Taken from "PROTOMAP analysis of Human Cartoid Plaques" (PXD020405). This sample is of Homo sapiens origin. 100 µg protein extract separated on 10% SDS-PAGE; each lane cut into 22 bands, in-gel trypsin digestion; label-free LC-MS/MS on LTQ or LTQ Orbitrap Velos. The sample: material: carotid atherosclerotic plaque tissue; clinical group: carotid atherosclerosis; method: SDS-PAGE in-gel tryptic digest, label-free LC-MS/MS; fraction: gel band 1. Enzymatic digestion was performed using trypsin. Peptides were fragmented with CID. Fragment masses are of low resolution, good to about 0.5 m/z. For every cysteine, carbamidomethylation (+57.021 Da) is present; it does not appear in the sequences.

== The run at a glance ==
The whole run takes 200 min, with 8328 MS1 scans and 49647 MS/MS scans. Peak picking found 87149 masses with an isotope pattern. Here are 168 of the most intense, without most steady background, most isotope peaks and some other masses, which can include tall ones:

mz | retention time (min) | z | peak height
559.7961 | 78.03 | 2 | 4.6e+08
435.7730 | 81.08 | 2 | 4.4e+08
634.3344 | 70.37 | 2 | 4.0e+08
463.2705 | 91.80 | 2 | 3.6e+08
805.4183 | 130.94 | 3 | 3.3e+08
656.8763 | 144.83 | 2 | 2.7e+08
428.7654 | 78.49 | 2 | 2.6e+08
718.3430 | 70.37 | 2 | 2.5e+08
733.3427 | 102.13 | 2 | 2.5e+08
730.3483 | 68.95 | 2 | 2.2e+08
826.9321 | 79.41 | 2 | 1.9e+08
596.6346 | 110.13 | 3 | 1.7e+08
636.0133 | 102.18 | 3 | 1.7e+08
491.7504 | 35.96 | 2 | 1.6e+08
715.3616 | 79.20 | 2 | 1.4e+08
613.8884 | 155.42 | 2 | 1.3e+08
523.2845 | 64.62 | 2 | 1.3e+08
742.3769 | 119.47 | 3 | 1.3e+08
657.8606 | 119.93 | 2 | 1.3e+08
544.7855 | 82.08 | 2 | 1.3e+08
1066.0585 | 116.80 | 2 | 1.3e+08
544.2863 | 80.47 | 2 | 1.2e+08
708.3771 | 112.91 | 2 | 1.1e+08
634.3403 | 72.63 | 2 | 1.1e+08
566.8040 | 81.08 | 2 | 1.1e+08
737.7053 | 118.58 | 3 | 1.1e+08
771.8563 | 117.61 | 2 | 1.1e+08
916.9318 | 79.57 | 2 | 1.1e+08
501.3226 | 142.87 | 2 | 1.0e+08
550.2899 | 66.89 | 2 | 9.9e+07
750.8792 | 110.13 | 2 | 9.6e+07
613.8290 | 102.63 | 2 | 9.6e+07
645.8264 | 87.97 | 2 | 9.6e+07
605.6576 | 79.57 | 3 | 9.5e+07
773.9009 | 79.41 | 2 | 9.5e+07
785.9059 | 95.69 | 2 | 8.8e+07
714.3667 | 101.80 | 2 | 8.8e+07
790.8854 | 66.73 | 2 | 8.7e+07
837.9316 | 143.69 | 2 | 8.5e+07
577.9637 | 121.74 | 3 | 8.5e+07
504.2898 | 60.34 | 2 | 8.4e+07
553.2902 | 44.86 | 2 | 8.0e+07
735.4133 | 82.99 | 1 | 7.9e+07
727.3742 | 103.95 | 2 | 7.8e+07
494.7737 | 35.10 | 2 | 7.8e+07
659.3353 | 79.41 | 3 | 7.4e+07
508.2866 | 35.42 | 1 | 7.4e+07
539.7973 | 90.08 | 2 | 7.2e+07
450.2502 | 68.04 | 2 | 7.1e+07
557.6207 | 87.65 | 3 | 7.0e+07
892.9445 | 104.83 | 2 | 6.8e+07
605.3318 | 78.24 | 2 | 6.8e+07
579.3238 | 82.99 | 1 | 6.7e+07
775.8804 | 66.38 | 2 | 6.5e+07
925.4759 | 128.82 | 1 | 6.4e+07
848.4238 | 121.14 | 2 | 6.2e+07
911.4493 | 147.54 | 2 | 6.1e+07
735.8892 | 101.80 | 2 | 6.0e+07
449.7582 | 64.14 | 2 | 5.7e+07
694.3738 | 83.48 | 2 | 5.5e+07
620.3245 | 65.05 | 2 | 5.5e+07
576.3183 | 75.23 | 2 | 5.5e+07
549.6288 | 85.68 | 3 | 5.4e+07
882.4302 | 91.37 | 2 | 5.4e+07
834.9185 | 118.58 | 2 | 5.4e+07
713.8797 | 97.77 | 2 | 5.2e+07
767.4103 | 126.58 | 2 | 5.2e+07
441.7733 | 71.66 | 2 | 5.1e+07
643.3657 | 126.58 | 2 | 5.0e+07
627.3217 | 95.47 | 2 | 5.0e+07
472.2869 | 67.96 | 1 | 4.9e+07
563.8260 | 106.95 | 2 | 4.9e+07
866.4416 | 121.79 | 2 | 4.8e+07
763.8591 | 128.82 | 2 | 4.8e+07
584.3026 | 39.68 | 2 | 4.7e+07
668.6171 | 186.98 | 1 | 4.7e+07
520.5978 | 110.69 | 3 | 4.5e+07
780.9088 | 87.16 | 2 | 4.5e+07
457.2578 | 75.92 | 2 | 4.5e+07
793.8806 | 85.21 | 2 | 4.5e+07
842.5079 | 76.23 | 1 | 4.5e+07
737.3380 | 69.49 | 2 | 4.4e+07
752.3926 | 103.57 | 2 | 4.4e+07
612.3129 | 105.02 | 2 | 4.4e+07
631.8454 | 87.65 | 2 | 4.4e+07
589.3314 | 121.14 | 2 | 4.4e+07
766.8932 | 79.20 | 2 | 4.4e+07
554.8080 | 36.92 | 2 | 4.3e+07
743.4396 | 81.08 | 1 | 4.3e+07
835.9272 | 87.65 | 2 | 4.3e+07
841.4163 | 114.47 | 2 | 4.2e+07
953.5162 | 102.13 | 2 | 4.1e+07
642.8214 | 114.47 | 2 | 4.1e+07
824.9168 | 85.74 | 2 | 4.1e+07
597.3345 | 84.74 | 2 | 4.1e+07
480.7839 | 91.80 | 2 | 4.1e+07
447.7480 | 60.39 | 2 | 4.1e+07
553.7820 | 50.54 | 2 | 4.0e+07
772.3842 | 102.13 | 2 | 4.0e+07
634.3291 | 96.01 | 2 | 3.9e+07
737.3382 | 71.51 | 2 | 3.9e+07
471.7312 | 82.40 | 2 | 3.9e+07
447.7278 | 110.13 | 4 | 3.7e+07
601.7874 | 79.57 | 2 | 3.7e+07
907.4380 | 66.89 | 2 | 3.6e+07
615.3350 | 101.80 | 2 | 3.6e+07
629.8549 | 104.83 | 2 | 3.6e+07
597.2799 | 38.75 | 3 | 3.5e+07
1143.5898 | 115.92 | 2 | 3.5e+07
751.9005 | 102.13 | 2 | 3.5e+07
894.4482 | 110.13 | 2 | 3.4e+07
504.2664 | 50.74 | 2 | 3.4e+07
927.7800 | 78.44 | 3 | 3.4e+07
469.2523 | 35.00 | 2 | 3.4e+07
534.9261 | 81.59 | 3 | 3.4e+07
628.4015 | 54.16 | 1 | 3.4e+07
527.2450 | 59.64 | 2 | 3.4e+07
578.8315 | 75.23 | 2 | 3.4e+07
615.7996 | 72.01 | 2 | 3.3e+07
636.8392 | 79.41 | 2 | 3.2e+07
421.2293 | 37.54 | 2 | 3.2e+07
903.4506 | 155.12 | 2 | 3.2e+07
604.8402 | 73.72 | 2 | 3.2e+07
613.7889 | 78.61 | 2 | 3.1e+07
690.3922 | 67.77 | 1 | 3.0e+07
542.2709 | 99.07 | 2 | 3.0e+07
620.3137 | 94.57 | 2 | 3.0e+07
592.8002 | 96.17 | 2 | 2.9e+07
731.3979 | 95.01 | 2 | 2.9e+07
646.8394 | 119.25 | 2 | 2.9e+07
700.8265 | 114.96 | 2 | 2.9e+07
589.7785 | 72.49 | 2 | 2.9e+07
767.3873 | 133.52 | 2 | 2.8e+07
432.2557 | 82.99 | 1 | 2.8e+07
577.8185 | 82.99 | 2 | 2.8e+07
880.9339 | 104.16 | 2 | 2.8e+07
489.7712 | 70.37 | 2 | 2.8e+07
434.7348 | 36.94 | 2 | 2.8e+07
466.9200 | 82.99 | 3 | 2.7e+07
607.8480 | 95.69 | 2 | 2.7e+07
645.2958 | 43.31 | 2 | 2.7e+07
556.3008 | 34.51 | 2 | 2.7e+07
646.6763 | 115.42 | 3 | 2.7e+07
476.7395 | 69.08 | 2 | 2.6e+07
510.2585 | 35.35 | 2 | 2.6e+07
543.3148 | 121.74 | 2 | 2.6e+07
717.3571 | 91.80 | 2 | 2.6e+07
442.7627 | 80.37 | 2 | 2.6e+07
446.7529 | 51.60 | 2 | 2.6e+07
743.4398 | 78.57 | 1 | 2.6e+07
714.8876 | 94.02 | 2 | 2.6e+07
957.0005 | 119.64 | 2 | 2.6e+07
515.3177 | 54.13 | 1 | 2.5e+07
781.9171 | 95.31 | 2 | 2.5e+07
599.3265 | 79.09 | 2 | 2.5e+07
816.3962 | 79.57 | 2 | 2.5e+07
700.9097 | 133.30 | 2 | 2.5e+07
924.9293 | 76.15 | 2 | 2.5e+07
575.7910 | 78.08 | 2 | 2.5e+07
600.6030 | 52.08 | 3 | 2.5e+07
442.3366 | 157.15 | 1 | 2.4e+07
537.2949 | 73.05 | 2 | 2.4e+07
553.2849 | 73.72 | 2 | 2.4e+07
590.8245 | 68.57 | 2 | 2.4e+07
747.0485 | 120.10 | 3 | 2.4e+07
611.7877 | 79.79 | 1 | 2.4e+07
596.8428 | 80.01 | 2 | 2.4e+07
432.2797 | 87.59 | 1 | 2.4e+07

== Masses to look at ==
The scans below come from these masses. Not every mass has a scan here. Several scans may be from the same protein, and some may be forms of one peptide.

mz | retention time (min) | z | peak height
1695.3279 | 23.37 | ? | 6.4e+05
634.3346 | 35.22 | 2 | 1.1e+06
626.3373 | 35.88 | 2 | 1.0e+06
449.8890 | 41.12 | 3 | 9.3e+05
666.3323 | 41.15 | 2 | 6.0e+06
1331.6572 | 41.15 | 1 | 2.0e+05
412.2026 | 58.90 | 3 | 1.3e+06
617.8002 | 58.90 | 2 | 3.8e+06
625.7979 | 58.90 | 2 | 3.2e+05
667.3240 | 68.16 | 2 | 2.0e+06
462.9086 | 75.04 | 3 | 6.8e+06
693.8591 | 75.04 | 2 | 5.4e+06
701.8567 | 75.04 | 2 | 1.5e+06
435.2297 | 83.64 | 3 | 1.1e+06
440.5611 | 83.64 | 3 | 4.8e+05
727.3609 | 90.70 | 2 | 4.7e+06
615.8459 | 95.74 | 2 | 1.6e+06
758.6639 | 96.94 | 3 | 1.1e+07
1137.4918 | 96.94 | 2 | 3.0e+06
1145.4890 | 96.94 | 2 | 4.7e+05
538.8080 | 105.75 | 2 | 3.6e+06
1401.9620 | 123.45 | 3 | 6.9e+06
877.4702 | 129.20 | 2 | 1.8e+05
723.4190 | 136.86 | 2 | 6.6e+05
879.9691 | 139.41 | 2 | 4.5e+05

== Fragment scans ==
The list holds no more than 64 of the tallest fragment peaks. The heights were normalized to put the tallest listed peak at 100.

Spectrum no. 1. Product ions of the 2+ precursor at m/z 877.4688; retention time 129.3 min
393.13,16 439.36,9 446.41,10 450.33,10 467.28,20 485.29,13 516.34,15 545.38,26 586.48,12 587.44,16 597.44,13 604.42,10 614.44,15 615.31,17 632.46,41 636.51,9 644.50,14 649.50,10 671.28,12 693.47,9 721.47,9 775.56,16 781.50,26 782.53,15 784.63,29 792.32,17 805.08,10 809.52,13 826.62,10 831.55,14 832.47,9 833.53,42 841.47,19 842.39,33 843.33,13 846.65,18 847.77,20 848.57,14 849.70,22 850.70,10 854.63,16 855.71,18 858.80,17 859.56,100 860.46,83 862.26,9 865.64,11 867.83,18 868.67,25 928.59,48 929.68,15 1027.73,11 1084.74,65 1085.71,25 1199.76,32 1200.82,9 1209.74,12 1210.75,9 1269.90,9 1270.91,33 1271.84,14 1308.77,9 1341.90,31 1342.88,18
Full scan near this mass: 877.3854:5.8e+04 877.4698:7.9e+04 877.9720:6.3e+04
Ranking:
1. ANNIAAN[Deamidated]GVFHVVTGLR (probable)
From: Stabilin-1 (STAB1, Q9NY15)
Ion assignments:
ion	m/z
y4	446.41
b5-NH3	467.28
y5	545.38
y6	644.50
y7	781.50
y7 isotope	782.53
b9-NH3	809.52
b9	826.62
y16++	842.39
prec-H2O++	868.67
y8	928.59
y8 isotope	929.68
y9	1027.73
y10	1084.74
y10 isotope	1085.71
y11	1199.76
y11 isotope	1200.82
b12	1209.74
b12 isotope	1210.75
y12	1270.91
y12 isotope	1271.84
b13	1308.77
y13	1341.90
y13 isotope	1342.88

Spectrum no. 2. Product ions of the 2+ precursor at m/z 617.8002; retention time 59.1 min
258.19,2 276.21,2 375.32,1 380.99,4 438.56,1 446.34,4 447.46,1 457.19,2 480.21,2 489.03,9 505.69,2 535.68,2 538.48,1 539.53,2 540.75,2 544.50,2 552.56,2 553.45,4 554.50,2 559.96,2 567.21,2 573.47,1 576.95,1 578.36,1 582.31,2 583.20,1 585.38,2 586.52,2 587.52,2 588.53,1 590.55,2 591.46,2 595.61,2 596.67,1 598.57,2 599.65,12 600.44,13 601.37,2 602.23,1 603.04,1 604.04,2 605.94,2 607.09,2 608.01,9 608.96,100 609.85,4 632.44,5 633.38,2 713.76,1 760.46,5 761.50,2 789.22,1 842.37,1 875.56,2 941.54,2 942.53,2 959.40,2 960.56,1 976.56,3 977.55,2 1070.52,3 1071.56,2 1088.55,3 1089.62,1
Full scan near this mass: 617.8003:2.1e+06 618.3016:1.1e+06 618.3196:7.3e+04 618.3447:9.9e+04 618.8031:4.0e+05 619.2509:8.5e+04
Ranking:
1. EETDKWAVEK (confident)
From: Adipocyte enhancer-binding protein 1 (AEBP1, Q8IUX7)
Ion assignments:
ion	m/z
y2	276.21
y6++	380.99
y4	446.34
y4 isotope	447.46
y8++	489.03
y9++	553.45
prec-H2O++	608.96
y5	632.44
y5 isotope	633.38
y6	760.46
y6 isotope	761.50
b8-H2O	941.54
b8	959.40
b8 isotope	960.56
y8	976.56
y8 isotope	977.55
b9-H2O	1070.52

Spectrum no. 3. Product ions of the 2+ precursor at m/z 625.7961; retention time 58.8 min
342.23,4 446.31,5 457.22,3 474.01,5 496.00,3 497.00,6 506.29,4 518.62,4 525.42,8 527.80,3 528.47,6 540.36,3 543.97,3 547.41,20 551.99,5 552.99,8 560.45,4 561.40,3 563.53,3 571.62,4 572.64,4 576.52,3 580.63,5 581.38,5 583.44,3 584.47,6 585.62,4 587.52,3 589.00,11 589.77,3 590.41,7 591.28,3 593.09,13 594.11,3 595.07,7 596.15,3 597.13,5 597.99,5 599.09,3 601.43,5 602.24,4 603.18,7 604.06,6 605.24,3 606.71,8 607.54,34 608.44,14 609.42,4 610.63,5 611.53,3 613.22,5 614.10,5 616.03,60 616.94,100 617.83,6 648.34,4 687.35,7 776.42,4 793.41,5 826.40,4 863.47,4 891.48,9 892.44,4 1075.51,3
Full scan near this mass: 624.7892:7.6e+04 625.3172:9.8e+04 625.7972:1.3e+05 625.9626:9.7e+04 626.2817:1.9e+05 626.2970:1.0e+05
Against scan 2, the neutral mass is about 15.99 Da heavier. The peaks in common include scan 2's y4. Shifted by that mass: that scan's y5 to 648.34, y6 to 776.42.
Ranking:
1. EETDKW[Oxidation]AVEK (likely)
From: Adipocyte enhancer-binding protein 1 (AEBP1, Q8IUX7), if the peptide is right
Ion assignments:
ion	m/z
b3-H2O	342.23
y4	446.31
b4-H2O	457.22
b5	603.18
prec-H2O++	616.94
y5	648.34
y6	776.42
y7	891.48
y7 isotope	892.44

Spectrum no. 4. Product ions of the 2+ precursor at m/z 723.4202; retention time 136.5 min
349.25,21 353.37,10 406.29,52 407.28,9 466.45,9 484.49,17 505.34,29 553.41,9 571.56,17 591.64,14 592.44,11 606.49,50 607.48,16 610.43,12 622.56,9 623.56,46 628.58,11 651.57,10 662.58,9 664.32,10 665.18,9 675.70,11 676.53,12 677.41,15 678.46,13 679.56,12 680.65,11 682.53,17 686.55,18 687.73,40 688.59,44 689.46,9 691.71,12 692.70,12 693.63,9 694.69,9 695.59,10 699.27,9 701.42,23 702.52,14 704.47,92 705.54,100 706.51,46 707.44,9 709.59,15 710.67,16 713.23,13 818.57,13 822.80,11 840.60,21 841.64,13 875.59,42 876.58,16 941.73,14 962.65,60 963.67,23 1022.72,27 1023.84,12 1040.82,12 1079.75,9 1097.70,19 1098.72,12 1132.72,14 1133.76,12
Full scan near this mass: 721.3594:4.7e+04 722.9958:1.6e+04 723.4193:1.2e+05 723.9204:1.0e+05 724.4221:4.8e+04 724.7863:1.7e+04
Ranking:
1. SLIGLSGVLTVGSSR (confident)
From: Stabilin-1 (STAB1, Q9NY15)
Ion assignments:
ion	m/z
y3	349.25
b4-H2O	353.37
y4	406.29
y4 isotope	407.28
b5-H2O	466.45
b5	484.49
y5	505.34
b6-H2O	553.41
b6	571.56
y6	606.49
y6 isotope	607.48
b7-H2O	610.43
y13++	623.56
b7	628.58
b8-H2O	709.59
y8	818.57
b9	840.60
b9 isotope	841.64
y9	875.59
y9 isotope	876.58
b10	941.73
y10	962.65
y10 isotope	963.67
b11-H2O	1022.72
b11-H2O isotope	1023.84
b11	1040.82
b12-H2O	1079.75
b12	1097.70
b12 isotope	1098.72
y12	1132.72
y12 isotope	1133.76

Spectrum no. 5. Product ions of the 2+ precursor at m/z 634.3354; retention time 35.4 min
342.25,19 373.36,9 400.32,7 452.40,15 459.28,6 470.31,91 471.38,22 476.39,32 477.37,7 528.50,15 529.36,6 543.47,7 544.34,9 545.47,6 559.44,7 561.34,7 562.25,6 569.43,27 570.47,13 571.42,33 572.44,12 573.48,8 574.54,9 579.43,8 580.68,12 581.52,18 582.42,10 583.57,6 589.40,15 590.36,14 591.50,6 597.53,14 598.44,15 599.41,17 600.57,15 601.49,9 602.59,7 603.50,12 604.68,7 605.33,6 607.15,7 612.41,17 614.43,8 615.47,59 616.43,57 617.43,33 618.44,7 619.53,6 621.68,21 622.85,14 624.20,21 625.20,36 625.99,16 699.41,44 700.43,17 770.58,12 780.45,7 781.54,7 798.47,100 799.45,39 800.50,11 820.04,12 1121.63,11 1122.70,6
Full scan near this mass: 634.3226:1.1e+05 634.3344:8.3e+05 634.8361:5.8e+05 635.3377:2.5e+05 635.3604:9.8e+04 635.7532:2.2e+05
Ranking:
1. RP[Oxidation]GTAAEVPPEK (likely)
From: Adipocyte enhancer-binding protein 1 (AEBP1, Q8IUX7), if the peptide is right
Ion assignments:
ion	m/z
y3	373.36
a4	400.32
y4	470.31
y4 isotope	471.38
y5	569.43
prec-H2O++	625.20
b7	699.41
b7 isotope	700.43
b8-H2O	780.45
b8-NH3	781.54
b8	798.47
b8 isotope	799.45
b11	1121.63
b11 isotope	1122.70

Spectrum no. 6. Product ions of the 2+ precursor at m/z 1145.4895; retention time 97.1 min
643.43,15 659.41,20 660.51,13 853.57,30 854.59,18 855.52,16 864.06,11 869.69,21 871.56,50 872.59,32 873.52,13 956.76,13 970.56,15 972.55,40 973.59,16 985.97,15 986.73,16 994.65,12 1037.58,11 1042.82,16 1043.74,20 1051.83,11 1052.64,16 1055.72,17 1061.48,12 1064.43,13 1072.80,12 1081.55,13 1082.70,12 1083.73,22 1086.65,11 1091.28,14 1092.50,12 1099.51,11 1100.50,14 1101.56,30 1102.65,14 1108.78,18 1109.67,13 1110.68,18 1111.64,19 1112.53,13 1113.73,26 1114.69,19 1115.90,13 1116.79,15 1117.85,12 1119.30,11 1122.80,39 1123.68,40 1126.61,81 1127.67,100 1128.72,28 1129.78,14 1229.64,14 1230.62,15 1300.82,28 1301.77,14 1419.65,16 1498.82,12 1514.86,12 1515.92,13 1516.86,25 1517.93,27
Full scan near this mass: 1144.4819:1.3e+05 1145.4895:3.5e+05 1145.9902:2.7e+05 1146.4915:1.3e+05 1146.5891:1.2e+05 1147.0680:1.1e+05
Ranking:
1. GEDEDEVSEAQETP[Oxidation]DHAIFR (possible)
2. GEDEDEVSEAQETPDH[Oxidation]AIFR (unlikely)
The doubt is over which residue is modified.
From: Adipocyte enhancer-binding protein 1 (AEBP1, Q8IUX7), if the peptide is right
Ion assignments under the best match:
ion	m/z
y5	643.43
y7-H2O	853.57
y7-H2O isotope	854.59
y7	871.56
y7 isotope	872.59
y8	972.55
y8 isotope	973.59
y18++	1052.64
b10	1061.48
y9	1101.56
y9 isotope	1102.65
y10	1229.64
y11	1300.82
y11 isotope	1301.77
b13	1419.65
y13-H2O	1498.82
y13	1516.86
y13 isotope	1517.93

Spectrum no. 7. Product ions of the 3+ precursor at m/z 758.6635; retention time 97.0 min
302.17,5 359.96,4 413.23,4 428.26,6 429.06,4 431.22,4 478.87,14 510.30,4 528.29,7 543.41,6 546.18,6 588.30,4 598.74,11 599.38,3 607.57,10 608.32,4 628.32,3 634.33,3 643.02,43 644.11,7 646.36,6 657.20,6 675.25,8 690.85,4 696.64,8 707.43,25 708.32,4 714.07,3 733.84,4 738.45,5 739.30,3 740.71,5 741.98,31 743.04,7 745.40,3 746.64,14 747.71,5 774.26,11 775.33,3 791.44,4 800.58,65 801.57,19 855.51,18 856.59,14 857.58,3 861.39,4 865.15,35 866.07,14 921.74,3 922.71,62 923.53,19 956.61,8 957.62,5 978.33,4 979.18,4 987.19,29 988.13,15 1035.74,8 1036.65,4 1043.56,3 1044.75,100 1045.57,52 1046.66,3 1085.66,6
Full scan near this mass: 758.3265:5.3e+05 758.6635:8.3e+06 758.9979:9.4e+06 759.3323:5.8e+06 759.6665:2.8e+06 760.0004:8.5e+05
Ranking:
1. GEDEDEVSEAQETPDHAIFR (confident)
From: Adipocyte enhancer-binding protein 1 (AEBP1, Q8IUX7)
Ion assignments:
ion	m/z
b3	302.17
b4-H2O	413.23
b4	431.22
y8++	478.87
b5	546.18
y10++	607.57
y11++	643.02
b6-H2O	657.20
b6	675.25
y12++	707.43
y13-H2O++	741.98
b7	774.26
b7 isotope	775.33
y14++	800.58
y7	855.51
b8	861.39
y15++	865.15
y16++	922.71
y8	956.61
y8 isotope	957.62
y17++	987.19
y18-H2O++	1035.74
y18++	1044.75
y9	1085.66

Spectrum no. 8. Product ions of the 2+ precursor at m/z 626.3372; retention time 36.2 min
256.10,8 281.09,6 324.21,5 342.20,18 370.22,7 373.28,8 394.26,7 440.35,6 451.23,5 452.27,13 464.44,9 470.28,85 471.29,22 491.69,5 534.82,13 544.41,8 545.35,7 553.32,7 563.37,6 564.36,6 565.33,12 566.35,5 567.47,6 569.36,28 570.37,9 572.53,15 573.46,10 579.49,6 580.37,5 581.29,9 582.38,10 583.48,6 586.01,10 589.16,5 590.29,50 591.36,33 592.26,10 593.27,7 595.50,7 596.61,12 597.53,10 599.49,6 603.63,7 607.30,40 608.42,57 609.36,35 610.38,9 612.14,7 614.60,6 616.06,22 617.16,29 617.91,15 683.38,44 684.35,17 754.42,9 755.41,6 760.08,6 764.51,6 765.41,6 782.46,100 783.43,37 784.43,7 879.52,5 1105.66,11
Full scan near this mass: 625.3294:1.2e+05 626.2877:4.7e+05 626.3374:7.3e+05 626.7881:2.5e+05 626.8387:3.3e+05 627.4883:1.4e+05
Ranking:
1. RPGTAAEVPPEK (probable)
From: Adipocyte enhancer-binding protein 1 (AEBP1, Q8IUX7)
Ion assignments:
ion	m/z
b7++	342.20
y3	373.28
b4-H2O	394.26
y4-H2O	452.27
y4	470.28
y5	569.36
y5 isotope	570.37
prec-H2O++	617.16
b7	683.38
b7 isotope	684.35
a8	754.42
b8-H2O	764.51
b8	782.46
b8 isotope	783.43
b9	879.52
b11	1105.66

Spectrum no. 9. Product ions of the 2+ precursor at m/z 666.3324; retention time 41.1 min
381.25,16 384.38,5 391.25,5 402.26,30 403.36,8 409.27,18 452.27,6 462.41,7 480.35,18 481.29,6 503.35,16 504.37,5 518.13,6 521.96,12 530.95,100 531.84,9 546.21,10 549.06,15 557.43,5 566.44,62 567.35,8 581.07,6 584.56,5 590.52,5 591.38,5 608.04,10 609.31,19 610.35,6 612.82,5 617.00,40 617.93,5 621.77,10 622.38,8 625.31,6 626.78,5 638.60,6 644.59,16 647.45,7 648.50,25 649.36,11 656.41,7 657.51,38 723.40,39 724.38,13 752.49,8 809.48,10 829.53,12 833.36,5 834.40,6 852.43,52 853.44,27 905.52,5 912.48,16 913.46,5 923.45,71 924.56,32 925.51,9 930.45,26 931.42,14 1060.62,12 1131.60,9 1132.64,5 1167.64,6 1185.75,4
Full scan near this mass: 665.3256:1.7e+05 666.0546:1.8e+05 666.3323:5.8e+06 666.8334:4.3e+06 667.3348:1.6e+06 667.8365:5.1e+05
Ranking:
1. VTAHAEGYTPSAK (confident)
From: Adipocyte enhancer-binding protein 1 (AEBP1, Q8IUX7)
Ion assignments:
ion	m/z
a4	381.25
b4-H2O	391.25
y4	402.26
y4 isotope	403.36
b4	409.27
a5	452.27
b5	480.35
b5 isotope	481.29
y5	503.35
y5 isotope	504.37
y10-H2O++	521.96
y10++	530.95
y11++	566.44
b6-H2O	591.38
y12-H2O++	608.04
b6	609.31
b6 isotope	610.35
y12++	617.00
prec-H2O++	657.51
y7	723.40
y7 isotope	724.38
b8	829.53
y8-H2O	834.40
y8	852.43
y8 isotope	853.44
y9-H2O	905.52
b9-H2O	912.48
b9-H2O isotope	913.46
y9	923.45
y9 isotope	924.56
b9	930.45
b9 isotope	931.42
y10	1060.62
y11	1131.60
y11 isotope	1132.64
b12-H2O	1167.64

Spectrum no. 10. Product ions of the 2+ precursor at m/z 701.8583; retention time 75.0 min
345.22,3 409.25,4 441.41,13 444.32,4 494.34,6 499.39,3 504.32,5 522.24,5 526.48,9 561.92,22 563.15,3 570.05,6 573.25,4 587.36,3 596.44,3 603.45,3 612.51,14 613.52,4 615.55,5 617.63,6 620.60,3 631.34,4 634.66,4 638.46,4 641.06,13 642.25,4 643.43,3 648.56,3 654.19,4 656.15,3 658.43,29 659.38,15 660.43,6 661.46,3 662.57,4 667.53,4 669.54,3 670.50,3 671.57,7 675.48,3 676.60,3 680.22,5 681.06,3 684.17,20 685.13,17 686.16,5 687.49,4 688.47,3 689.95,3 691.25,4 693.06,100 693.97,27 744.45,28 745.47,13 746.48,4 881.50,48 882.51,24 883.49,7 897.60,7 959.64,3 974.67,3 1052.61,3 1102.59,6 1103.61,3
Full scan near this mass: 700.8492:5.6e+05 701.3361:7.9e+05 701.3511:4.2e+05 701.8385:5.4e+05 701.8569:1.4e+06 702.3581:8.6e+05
Ranking: unidentified

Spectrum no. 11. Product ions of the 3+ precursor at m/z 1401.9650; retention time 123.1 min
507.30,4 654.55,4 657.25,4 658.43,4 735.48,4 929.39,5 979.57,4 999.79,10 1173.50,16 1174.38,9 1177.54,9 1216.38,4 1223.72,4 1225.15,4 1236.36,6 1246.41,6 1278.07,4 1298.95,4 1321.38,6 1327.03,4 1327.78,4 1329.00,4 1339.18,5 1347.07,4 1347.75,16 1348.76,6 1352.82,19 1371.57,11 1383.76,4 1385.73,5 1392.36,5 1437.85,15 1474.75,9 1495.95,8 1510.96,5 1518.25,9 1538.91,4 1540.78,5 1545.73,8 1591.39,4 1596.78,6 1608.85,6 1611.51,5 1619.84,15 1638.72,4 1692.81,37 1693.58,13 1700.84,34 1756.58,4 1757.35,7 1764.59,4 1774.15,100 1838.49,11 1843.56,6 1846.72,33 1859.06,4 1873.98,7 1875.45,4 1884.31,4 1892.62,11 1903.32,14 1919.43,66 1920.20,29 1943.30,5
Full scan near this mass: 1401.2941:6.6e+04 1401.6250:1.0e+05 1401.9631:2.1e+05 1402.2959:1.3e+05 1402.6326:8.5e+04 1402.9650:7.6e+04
Ranking:
1. QTCPSGWLRELPDQ[Deamidated]ITQDCRYEVQLGGSMVSMSGCR picked at isotope +1 (unlikely)
2. QTCPSGWLRELPDQITQDCRYEVQ[Deamidated]LGGSMVSMSGCR picked at isotope +1 (unlikely)
3. QTCPSGWLRELPDQITQ[Deamidated]DCRYEVQLGGSMVSMSGCR picked at isotope +1 (unlikely)
From: Stabilin-1 (STAB1, Q9NY15), if the peptide is right
Ion assignments under the best match:
ion	m/z
y25++	1437.85
b13	1540.78
b28++	1638.72
y32++	1859.06

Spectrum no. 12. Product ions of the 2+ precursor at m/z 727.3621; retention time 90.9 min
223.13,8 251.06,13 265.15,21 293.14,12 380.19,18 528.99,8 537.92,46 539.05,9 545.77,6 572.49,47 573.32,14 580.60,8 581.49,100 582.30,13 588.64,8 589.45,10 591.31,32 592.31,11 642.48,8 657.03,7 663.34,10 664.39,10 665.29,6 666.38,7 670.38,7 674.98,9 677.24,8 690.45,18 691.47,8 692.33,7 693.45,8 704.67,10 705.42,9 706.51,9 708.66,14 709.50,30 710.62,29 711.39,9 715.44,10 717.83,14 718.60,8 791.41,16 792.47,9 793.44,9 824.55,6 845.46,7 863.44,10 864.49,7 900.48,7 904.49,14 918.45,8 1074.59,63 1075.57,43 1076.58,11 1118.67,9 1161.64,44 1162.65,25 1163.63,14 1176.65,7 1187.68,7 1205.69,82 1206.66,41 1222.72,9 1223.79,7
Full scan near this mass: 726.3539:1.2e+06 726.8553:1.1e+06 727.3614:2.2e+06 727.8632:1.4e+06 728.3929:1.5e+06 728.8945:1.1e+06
Ranking: no reliable match

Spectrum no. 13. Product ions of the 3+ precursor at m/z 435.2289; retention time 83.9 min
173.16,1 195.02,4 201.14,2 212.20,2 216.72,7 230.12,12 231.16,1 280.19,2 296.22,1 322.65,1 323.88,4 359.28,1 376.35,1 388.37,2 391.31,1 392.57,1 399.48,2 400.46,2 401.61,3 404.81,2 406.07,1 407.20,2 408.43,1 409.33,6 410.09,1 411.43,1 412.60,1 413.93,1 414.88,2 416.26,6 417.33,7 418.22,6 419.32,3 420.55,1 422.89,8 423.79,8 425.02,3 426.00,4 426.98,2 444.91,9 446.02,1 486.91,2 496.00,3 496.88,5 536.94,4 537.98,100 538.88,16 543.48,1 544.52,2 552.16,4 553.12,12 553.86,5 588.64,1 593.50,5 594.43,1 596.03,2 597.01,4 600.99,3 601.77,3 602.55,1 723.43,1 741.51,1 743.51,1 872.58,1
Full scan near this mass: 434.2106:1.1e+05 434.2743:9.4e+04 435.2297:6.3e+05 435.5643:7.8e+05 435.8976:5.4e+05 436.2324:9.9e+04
Ranking:
1. TQWIEVDTRR (confident)
From: Adipocyte enhancer-binding protein 1 (AEBP1, Q8IUX7)
Ion assignments:
ion	m/z
b2	230.12
y5++	323.88
b3	416.26
y7++	444.91
y8++	537.98
y9++	601.77

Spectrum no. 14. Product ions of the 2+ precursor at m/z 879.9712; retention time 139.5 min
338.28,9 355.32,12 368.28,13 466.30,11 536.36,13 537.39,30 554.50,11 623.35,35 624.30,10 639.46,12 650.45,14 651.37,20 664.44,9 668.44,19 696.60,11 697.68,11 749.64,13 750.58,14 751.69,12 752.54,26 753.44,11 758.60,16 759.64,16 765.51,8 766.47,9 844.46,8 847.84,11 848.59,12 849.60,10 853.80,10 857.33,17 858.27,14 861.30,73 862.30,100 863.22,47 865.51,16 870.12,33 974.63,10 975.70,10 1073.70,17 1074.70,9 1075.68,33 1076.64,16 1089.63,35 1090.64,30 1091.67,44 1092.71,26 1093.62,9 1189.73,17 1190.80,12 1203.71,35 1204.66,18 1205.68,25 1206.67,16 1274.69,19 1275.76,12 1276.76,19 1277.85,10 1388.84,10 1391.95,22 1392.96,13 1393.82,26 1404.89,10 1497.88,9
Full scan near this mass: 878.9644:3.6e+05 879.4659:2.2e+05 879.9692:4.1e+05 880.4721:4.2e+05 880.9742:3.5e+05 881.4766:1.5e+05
Ranking:
1. QLLQANP[Oxidation]ILESFGNAK (likely)
From: Myosin-10 (MYH10, P35580), if the peptide is right
Ion assignments:
ion	m/z
b3-NH3	338.28
b3	355.32
b4-NH3	466.30
y5 or b5-H2O	536.36
b5-NH3	537.39
b5	554.50
y6	623.35
y6 isotope	624.30
b6-H2O	650.45
b6-NH3	651.37
b6	668.44
y7	752.54
y7 isotope	753.44
y8	865.51
y10	1091.67
y10 isotope	1092.71
y11	1205.68
y12	1276.76
y12 isotope	1277.85
y13	1404.89

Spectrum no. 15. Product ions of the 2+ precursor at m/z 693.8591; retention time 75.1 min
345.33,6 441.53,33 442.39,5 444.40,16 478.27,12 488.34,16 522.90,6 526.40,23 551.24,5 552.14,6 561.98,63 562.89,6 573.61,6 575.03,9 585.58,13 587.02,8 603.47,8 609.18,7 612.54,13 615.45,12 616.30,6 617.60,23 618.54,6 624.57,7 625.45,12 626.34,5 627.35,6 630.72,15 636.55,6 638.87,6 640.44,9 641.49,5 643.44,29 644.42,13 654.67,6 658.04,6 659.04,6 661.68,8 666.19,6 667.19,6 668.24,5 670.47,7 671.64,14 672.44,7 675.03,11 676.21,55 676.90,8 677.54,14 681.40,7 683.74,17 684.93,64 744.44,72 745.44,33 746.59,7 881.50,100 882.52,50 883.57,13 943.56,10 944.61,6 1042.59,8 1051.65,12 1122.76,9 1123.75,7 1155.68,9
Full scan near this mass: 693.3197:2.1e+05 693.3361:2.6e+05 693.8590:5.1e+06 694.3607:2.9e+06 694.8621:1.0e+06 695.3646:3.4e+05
Ranking:
1. YTAGIHGNEVLGR (confident)
From: Adipocyte enhancer-binding protein 1 (AEBP1, Q8IUX7)
Ion assignments:
ion	m/z
y3	345.33
y8++	441.53
y4	444.40
a5	478.27
b5-H2O	488.34
y10++	526.40
y11++	561.98
y12-H2O++	603.47
y12++	612.54
b6-H2O	625.45
b6-H2O isotope	626.34
b6	643.44
b6 isotope	644.42
y6-NH3	670.47
prec-H2O++	684.93
y7	744.44
y7 isotope	745.44
y8	881.50
y8 isotope	882.52
b9	943.56
b9 isotope	944.61
b10	1042.59
y10	1051.65
y11	1122.76
y11 isotope	1123.75
b11	1155.68

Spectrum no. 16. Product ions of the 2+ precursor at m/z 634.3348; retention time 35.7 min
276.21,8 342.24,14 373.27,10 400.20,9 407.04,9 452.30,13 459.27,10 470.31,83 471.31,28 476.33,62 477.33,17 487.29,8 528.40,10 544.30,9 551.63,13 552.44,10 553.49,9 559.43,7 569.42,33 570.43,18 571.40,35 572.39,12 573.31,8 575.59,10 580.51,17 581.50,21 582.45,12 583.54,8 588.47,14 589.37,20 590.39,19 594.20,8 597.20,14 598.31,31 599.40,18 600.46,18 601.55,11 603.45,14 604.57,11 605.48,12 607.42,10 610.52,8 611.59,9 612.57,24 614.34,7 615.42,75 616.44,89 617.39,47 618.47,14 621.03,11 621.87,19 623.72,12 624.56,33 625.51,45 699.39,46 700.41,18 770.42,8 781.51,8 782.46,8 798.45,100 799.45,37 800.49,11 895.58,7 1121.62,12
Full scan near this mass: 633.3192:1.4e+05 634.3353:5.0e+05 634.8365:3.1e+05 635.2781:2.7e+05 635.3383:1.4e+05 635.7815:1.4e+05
Against scan 8, this peptide measures about 16.00 Da heavier. Recurring here: that scan's y3, y4 and y5. Shifted by that mass: scan 8's b7 to 699.39, b8 to 798.45, b9 to 895.58, b11 to 1121.62.
Ranking:
1. RP[Oxidation]GTAAEVPPEK (likely)
From: Adipocyte enhancer-binding protein 1 (AEBP1, Q8IUX7), if the peptide is right
Ion assignments:
ion	m/z
y2	276.21
y3	373.27
y4-H2O	452.30
y4	470.31
y5	569.42
prec-H2O++	625.51
b7	699.39
b7 isotope	700.41
a8	770.42
b8-NH3	781.51
b8	798.45
b8 isotope	799.45
b9	895.58
b11	1121.62

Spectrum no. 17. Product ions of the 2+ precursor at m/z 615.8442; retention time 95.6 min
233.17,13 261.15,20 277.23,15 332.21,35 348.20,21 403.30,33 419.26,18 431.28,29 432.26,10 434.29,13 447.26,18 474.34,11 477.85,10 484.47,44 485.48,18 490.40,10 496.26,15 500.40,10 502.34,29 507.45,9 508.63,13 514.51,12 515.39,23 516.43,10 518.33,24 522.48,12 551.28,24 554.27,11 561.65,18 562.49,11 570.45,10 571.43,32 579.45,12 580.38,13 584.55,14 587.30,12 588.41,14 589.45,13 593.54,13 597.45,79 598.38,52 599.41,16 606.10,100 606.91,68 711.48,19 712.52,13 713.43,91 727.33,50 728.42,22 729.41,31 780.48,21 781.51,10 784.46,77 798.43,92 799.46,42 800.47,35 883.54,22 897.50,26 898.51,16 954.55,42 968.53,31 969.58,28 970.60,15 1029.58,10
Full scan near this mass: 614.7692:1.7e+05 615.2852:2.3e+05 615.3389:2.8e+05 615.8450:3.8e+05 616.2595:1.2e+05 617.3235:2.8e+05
Ranking: no peptide assigned

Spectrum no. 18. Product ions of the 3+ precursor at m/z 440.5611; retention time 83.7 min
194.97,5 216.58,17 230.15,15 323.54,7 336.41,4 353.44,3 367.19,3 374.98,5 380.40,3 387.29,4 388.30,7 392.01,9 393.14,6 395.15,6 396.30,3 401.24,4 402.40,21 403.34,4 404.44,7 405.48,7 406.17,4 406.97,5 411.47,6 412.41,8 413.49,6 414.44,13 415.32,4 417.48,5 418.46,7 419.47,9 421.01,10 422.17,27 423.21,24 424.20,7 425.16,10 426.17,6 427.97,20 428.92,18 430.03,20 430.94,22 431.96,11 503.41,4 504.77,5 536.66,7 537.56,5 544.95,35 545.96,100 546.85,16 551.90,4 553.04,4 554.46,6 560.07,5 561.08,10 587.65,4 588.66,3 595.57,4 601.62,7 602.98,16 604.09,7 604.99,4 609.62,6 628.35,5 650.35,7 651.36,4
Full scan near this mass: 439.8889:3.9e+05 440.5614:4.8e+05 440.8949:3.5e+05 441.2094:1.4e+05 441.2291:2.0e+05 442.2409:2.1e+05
Ranking:
1. TQW[Oxidation]IEVDTRR (likely)
From: Adipocyte enhancer-binding protein 1 (AEBP1, Q8IUX7), if the peptide is right
Ion assignments:
ion	m/z
y3++ or b3++	216.58
b4	544.95
y8++	545.96

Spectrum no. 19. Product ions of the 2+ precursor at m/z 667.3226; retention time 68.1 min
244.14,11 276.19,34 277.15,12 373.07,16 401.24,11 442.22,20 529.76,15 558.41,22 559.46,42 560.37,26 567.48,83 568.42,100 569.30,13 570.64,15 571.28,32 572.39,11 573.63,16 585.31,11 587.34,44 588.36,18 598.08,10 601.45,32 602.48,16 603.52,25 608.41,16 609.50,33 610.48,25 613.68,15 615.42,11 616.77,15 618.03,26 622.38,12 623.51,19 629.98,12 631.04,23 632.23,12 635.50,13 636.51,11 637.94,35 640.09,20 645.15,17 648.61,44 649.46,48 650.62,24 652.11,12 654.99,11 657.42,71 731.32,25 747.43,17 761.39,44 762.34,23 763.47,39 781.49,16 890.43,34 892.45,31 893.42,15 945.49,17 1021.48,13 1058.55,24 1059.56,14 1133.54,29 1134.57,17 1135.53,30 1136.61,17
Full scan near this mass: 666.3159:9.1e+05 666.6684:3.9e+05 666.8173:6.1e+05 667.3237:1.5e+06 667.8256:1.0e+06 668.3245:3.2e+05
Ranking:
1. VVNEECP[Oxidation]TITR (likely)
From: Adipocyte enhancer-binding protein 1 (AEBP1, Q8IUX7), if the peptide is right
Ion assignments:
ion	m/z
y2	276.19
b4	442.22
y9++	568.42
b5	571.28
b5 isotope	572.39
y5	603.52
y10++	618.03
b6	731.32
y6	763.47
y7	892.45
y7 isotope	893.42
b8	945.49
y8	1021.48
b9	1058.55
b9 isotope	1059.56
y9	1135.53
y9 isotope	1136.61

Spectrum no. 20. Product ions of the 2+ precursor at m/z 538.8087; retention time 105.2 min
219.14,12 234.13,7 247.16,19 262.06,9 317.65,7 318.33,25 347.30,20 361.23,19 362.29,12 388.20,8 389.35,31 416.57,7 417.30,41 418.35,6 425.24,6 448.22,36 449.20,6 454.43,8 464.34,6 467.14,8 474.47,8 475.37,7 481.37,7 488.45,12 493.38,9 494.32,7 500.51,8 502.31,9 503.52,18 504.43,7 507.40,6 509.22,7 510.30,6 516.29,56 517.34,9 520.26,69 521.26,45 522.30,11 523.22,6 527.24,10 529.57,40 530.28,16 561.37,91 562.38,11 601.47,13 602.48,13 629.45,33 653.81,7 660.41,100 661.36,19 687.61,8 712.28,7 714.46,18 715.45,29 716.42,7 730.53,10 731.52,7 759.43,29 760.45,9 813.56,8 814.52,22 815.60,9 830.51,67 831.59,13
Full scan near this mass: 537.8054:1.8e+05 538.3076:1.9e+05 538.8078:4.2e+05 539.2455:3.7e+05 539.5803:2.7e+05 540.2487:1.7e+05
Ranking:
1. VFAVVITDGR (confident)
From: Collagen alpha-2(VI) chain (COL6A2, P12110)
Ion assignments:
ion	m/z
a2	219.14
b2	247.16
b3	318.33
y3	347.30
b4	417.30
b4 isotope	418.35
y4	448.22
y4 isotope	449.20
b5	516.29
b5 isotope	517.34
prec-H2O++	529.57
y5	561.37
y5 isotope	562.38
a6	601.47
b6	629.45
y6	660.41
y6 isotope	661.36
b7	730.53
y7	759.43
y7 isotope	760.45
y8	830.51
y8 isotope	831.59

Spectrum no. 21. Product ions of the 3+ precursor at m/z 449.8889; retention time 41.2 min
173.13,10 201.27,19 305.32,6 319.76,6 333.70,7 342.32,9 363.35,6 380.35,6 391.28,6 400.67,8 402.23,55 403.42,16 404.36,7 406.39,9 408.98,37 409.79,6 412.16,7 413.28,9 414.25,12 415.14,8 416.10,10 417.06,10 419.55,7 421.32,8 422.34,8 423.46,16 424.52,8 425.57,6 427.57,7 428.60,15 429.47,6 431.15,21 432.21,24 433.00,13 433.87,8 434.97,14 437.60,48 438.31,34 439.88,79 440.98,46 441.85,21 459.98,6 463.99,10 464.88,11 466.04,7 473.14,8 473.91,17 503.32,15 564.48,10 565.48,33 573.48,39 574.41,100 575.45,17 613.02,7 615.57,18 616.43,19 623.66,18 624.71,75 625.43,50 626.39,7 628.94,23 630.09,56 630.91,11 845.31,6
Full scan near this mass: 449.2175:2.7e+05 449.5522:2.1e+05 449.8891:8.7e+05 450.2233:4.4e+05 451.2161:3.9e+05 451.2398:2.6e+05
Ranking: none found

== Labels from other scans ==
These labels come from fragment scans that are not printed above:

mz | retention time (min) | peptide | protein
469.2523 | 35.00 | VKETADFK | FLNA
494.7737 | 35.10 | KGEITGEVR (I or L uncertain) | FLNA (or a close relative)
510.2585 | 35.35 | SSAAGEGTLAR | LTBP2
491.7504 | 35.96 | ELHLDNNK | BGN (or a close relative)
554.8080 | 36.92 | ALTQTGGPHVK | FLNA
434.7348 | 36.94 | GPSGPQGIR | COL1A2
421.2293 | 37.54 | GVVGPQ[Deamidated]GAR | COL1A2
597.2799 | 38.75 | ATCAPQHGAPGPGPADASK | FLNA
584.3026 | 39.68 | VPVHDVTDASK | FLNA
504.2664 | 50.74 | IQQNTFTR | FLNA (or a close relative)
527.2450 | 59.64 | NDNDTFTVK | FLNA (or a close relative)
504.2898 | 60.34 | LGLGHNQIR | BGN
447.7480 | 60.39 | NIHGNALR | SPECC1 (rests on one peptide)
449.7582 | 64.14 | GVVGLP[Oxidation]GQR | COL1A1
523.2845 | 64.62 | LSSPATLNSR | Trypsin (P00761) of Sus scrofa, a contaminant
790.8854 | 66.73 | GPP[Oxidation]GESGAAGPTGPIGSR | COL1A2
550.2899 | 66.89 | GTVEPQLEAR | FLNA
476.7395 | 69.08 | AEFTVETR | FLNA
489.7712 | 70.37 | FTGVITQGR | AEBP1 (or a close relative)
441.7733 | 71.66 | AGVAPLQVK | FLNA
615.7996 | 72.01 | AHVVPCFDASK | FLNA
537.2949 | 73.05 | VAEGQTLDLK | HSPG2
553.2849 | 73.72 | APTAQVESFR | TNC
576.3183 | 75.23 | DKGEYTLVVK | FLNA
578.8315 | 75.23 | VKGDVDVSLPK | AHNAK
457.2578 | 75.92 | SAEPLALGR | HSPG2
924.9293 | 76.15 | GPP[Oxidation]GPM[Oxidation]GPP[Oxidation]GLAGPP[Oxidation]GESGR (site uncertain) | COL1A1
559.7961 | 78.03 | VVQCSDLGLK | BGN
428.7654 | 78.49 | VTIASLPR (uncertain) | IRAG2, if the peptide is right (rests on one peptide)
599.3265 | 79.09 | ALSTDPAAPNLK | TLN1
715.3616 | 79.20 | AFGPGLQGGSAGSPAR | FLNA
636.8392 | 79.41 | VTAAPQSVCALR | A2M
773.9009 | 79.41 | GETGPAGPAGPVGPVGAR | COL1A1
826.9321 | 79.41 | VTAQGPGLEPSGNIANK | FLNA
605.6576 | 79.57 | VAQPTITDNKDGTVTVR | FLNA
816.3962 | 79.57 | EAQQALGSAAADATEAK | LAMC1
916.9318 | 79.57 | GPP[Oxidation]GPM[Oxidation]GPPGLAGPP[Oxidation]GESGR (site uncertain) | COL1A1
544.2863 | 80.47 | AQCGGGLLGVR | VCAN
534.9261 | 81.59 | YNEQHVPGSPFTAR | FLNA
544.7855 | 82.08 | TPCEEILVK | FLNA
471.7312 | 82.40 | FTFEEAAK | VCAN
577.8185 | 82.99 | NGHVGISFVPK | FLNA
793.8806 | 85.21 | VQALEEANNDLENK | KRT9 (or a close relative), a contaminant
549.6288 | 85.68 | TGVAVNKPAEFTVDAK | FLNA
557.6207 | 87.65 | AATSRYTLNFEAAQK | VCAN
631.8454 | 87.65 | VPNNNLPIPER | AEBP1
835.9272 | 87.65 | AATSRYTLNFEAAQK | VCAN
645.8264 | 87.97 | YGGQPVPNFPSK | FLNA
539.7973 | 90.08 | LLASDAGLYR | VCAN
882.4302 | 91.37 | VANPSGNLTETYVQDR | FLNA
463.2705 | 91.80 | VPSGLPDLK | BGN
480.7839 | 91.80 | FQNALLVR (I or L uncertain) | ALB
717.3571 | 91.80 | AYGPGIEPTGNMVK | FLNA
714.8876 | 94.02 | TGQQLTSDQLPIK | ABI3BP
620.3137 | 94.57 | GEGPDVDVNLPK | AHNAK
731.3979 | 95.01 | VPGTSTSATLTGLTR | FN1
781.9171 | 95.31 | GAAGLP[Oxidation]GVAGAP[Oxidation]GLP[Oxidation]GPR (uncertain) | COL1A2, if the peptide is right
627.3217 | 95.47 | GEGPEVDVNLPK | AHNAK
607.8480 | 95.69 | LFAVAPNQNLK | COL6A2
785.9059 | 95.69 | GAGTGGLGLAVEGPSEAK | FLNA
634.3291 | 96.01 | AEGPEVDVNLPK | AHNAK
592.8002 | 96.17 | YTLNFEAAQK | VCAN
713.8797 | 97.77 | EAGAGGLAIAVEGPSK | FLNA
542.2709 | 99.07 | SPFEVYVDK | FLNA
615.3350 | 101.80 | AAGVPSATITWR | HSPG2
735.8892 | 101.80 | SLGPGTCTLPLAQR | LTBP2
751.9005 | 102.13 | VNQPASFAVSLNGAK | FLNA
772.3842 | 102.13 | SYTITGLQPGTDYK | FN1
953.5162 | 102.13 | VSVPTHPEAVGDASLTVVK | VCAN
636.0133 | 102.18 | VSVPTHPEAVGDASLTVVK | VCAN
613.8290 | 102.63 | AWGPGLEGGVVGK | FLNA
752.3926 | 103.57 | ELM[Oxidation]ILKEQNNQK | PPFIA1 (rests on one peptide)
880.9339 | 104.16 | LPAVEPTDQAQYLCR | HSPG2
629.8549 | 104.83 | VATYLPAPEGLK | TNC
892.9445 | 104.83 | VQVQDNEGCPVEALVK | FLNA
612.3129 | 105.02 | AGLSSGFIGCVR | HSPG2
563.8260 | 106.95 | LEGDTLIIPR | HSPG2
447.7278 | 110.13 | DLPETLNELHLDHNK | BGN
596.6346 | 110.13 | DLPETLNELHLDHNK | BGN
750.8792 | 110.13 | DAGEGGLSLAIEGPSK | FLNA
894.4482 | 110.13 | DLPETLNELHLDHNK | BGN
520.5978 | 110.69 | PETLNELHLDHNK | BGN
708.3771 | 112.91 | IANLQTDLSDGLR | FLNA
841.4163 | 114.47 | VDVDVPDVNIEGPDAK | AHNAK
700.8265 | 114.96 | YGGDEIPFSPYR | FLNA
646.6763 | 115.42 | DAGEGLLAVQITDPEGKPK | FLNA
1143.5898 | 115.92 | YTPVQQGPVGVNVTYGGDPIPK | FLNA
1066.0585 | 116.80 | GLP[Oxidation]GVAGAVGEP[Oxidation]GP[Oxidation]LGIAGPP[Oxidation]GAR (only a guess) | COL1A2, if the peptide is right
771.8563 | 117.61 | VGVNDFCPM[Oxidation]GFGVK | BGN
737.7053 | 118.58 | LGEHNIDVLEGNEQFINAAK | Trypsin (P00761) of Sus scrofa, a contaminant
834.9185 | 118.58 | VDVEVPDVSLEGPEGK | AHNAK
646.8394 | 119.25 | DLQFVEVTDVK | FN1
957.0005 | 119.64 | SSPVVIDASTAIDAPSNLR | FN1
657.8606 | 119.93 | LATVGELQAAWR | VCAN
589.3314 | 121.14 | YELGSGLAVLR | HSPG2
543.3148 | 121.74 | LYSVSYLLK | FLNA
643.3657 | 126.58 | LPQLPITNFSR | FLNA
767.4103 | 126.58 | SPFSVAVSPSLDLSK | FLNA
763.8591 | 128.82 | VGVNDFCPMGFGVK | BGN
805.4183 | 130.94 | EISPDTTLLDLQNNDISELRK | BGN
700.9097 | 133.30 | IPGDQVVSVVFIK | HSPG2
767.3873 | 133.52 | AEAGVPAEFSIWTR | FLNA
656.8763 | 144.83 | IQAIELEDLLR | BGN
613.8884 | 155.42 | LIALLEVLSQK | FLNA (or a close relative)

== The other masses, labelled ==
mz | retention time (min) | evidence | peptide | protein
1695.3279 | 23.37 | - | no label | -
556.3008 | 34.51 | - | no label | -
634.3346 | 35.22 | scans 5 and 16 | RP[Oxidation]GTAAEVPPEK (uncertain) | AEBP1, if the peptide is right
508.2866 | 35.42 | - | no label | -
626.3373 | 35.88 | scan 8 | RPGTAAEVPPEK | AEBP1
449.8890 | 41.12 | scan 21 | no label | -
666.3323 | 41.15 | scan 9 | VTAHAEGYTPSAK | AEBP1
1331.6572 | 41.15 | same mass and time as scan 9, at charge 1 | VTAHAEGYTPSAK | AEBP1
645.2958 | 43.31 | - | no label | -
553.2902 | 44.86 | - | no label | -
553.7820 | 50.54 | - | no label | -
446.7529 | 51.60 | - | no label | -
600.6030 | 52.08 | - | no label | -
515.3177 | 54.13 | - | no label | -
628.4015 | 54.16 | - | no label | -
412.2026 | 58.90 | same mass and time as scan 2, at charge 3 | EETDKWAVEK | AEBP1
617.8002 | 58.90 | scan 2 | EETDKWAVEK | AEBP1
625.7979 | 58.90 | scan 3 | EETDKW[Oxidation]AVEK (uncertain) | AEBP1, if the peptide is right
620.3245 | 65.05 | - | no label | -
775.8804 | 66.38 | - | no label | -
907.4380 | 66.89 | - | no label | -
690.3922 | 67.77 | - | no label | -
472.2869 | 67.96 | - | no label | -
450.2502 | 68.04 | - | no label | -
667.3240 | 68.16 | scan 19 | VVNEECP[Oxidation]TITR (uncertain) | AEBP1, if the peptide is right
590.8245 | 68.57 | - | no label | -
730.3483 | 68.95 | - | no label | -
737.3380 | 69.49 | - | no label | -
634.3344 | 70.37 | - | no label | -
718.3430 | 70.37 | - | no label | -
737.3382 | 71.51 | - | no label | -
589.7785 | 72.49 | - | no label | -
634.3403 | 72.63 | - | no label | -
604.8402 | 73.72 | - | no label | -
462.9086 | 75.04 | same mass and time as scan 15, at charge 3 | YTAGIHGNEVLGR | AEBP1
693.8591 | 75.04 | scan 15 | YTAGIHGNEVLGR | AEBP1
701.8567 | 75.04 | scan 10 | no label | -
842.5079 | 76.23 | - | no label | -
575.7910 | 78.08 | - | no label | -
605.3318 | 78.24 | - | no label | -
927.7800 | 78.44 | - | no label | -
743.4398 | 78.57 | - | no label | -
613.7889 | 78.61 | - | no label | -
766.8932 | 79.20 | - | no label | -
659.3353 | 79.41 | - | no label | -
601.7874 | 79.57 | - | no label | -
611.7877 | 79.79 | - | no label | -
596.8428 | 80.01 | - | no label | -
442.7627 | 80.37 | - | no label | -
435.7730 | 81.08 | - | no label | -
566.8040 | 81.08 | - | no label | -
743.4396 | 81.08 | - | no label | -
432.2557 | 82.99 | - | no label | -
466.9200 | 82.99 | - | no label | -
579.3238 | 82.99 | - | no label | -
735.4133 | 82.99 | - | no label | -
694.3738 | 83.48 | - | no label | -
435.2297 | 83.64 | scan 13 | TQWIEVDTRR | AEBP1
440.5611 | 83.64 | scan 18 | TQW[Oxidation]IEVDTRR (uncertain) | AEBP1, if the peptide is right
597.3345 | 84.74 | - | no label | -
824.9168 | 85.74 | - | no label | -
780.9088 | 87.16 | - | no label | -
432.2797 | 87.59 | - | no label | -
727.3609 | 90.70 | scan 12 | no label | -
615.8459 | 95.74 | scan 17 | no label | -
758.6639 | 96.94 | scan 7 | GEDEDEVSEAQETPDHAIFR | AEBP1
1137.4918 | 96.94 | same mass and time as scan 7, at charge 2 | GEDEDEVSEAQETPDHAIFR | AEBP1
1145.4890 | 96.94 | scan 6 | GEDEDEVSEAQETP[Oxidation]DHAIFR (only a guess) | AEBP1, if the peptide is right
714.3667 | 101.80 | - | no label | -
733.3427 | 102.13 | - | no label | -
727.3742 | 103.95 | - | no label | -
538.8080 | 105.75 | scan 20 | VFAVVITDGR | COL6A2
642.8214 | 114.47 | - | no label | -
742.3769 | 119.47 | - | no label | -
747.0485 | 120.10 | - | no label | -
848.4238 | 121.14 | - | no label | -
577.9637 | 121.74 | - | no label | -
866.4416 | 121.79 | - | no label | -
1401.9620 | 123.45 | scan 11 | QTCPSGWLRELPDQ[Deamidated]ITQDCRYEVQLGGSMVSMSGCR picked at isotope +1 (only a guess) | STAB1, if the peptide is right
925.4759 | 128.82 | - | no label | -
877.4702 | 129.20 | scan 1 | ANNIAAN[Deamidated]GVFHVVTGLR | STAB1
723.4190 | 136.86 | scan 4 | SLIGLSGVLTVGSSR | STAB1
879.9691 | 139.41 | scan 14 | QLLQANP[Oxidation]ILESFGNAK (uncertain) | MYH10, if the peptide is right
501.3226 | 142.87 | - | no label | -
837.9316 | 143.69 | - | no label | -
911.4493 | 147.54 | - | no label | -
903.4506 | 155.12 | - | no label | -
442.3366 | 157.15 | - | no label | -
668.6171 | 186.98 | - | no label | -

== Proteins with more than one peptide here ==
- Scans 1 and 4: 2 peptides of Stabilin-1 (STAB1, Q9NY15). These scans cover residues 478-494 and 1245-1259 of its 2570 residues. Scan 11 may belong here too.
- Scans 2, 7, 8, 9, 13 and 15: 6 peptides of Adipocyte enhancer-binding protein 1 (AEBP1, Q8IUX7). These scans cover residues 78-89, 351-360, 441-450, 620-632, 794-813 and 953-965 of its 1158 residues. Scans 3, 5, 6, 16, 18 and 19 may belong here too.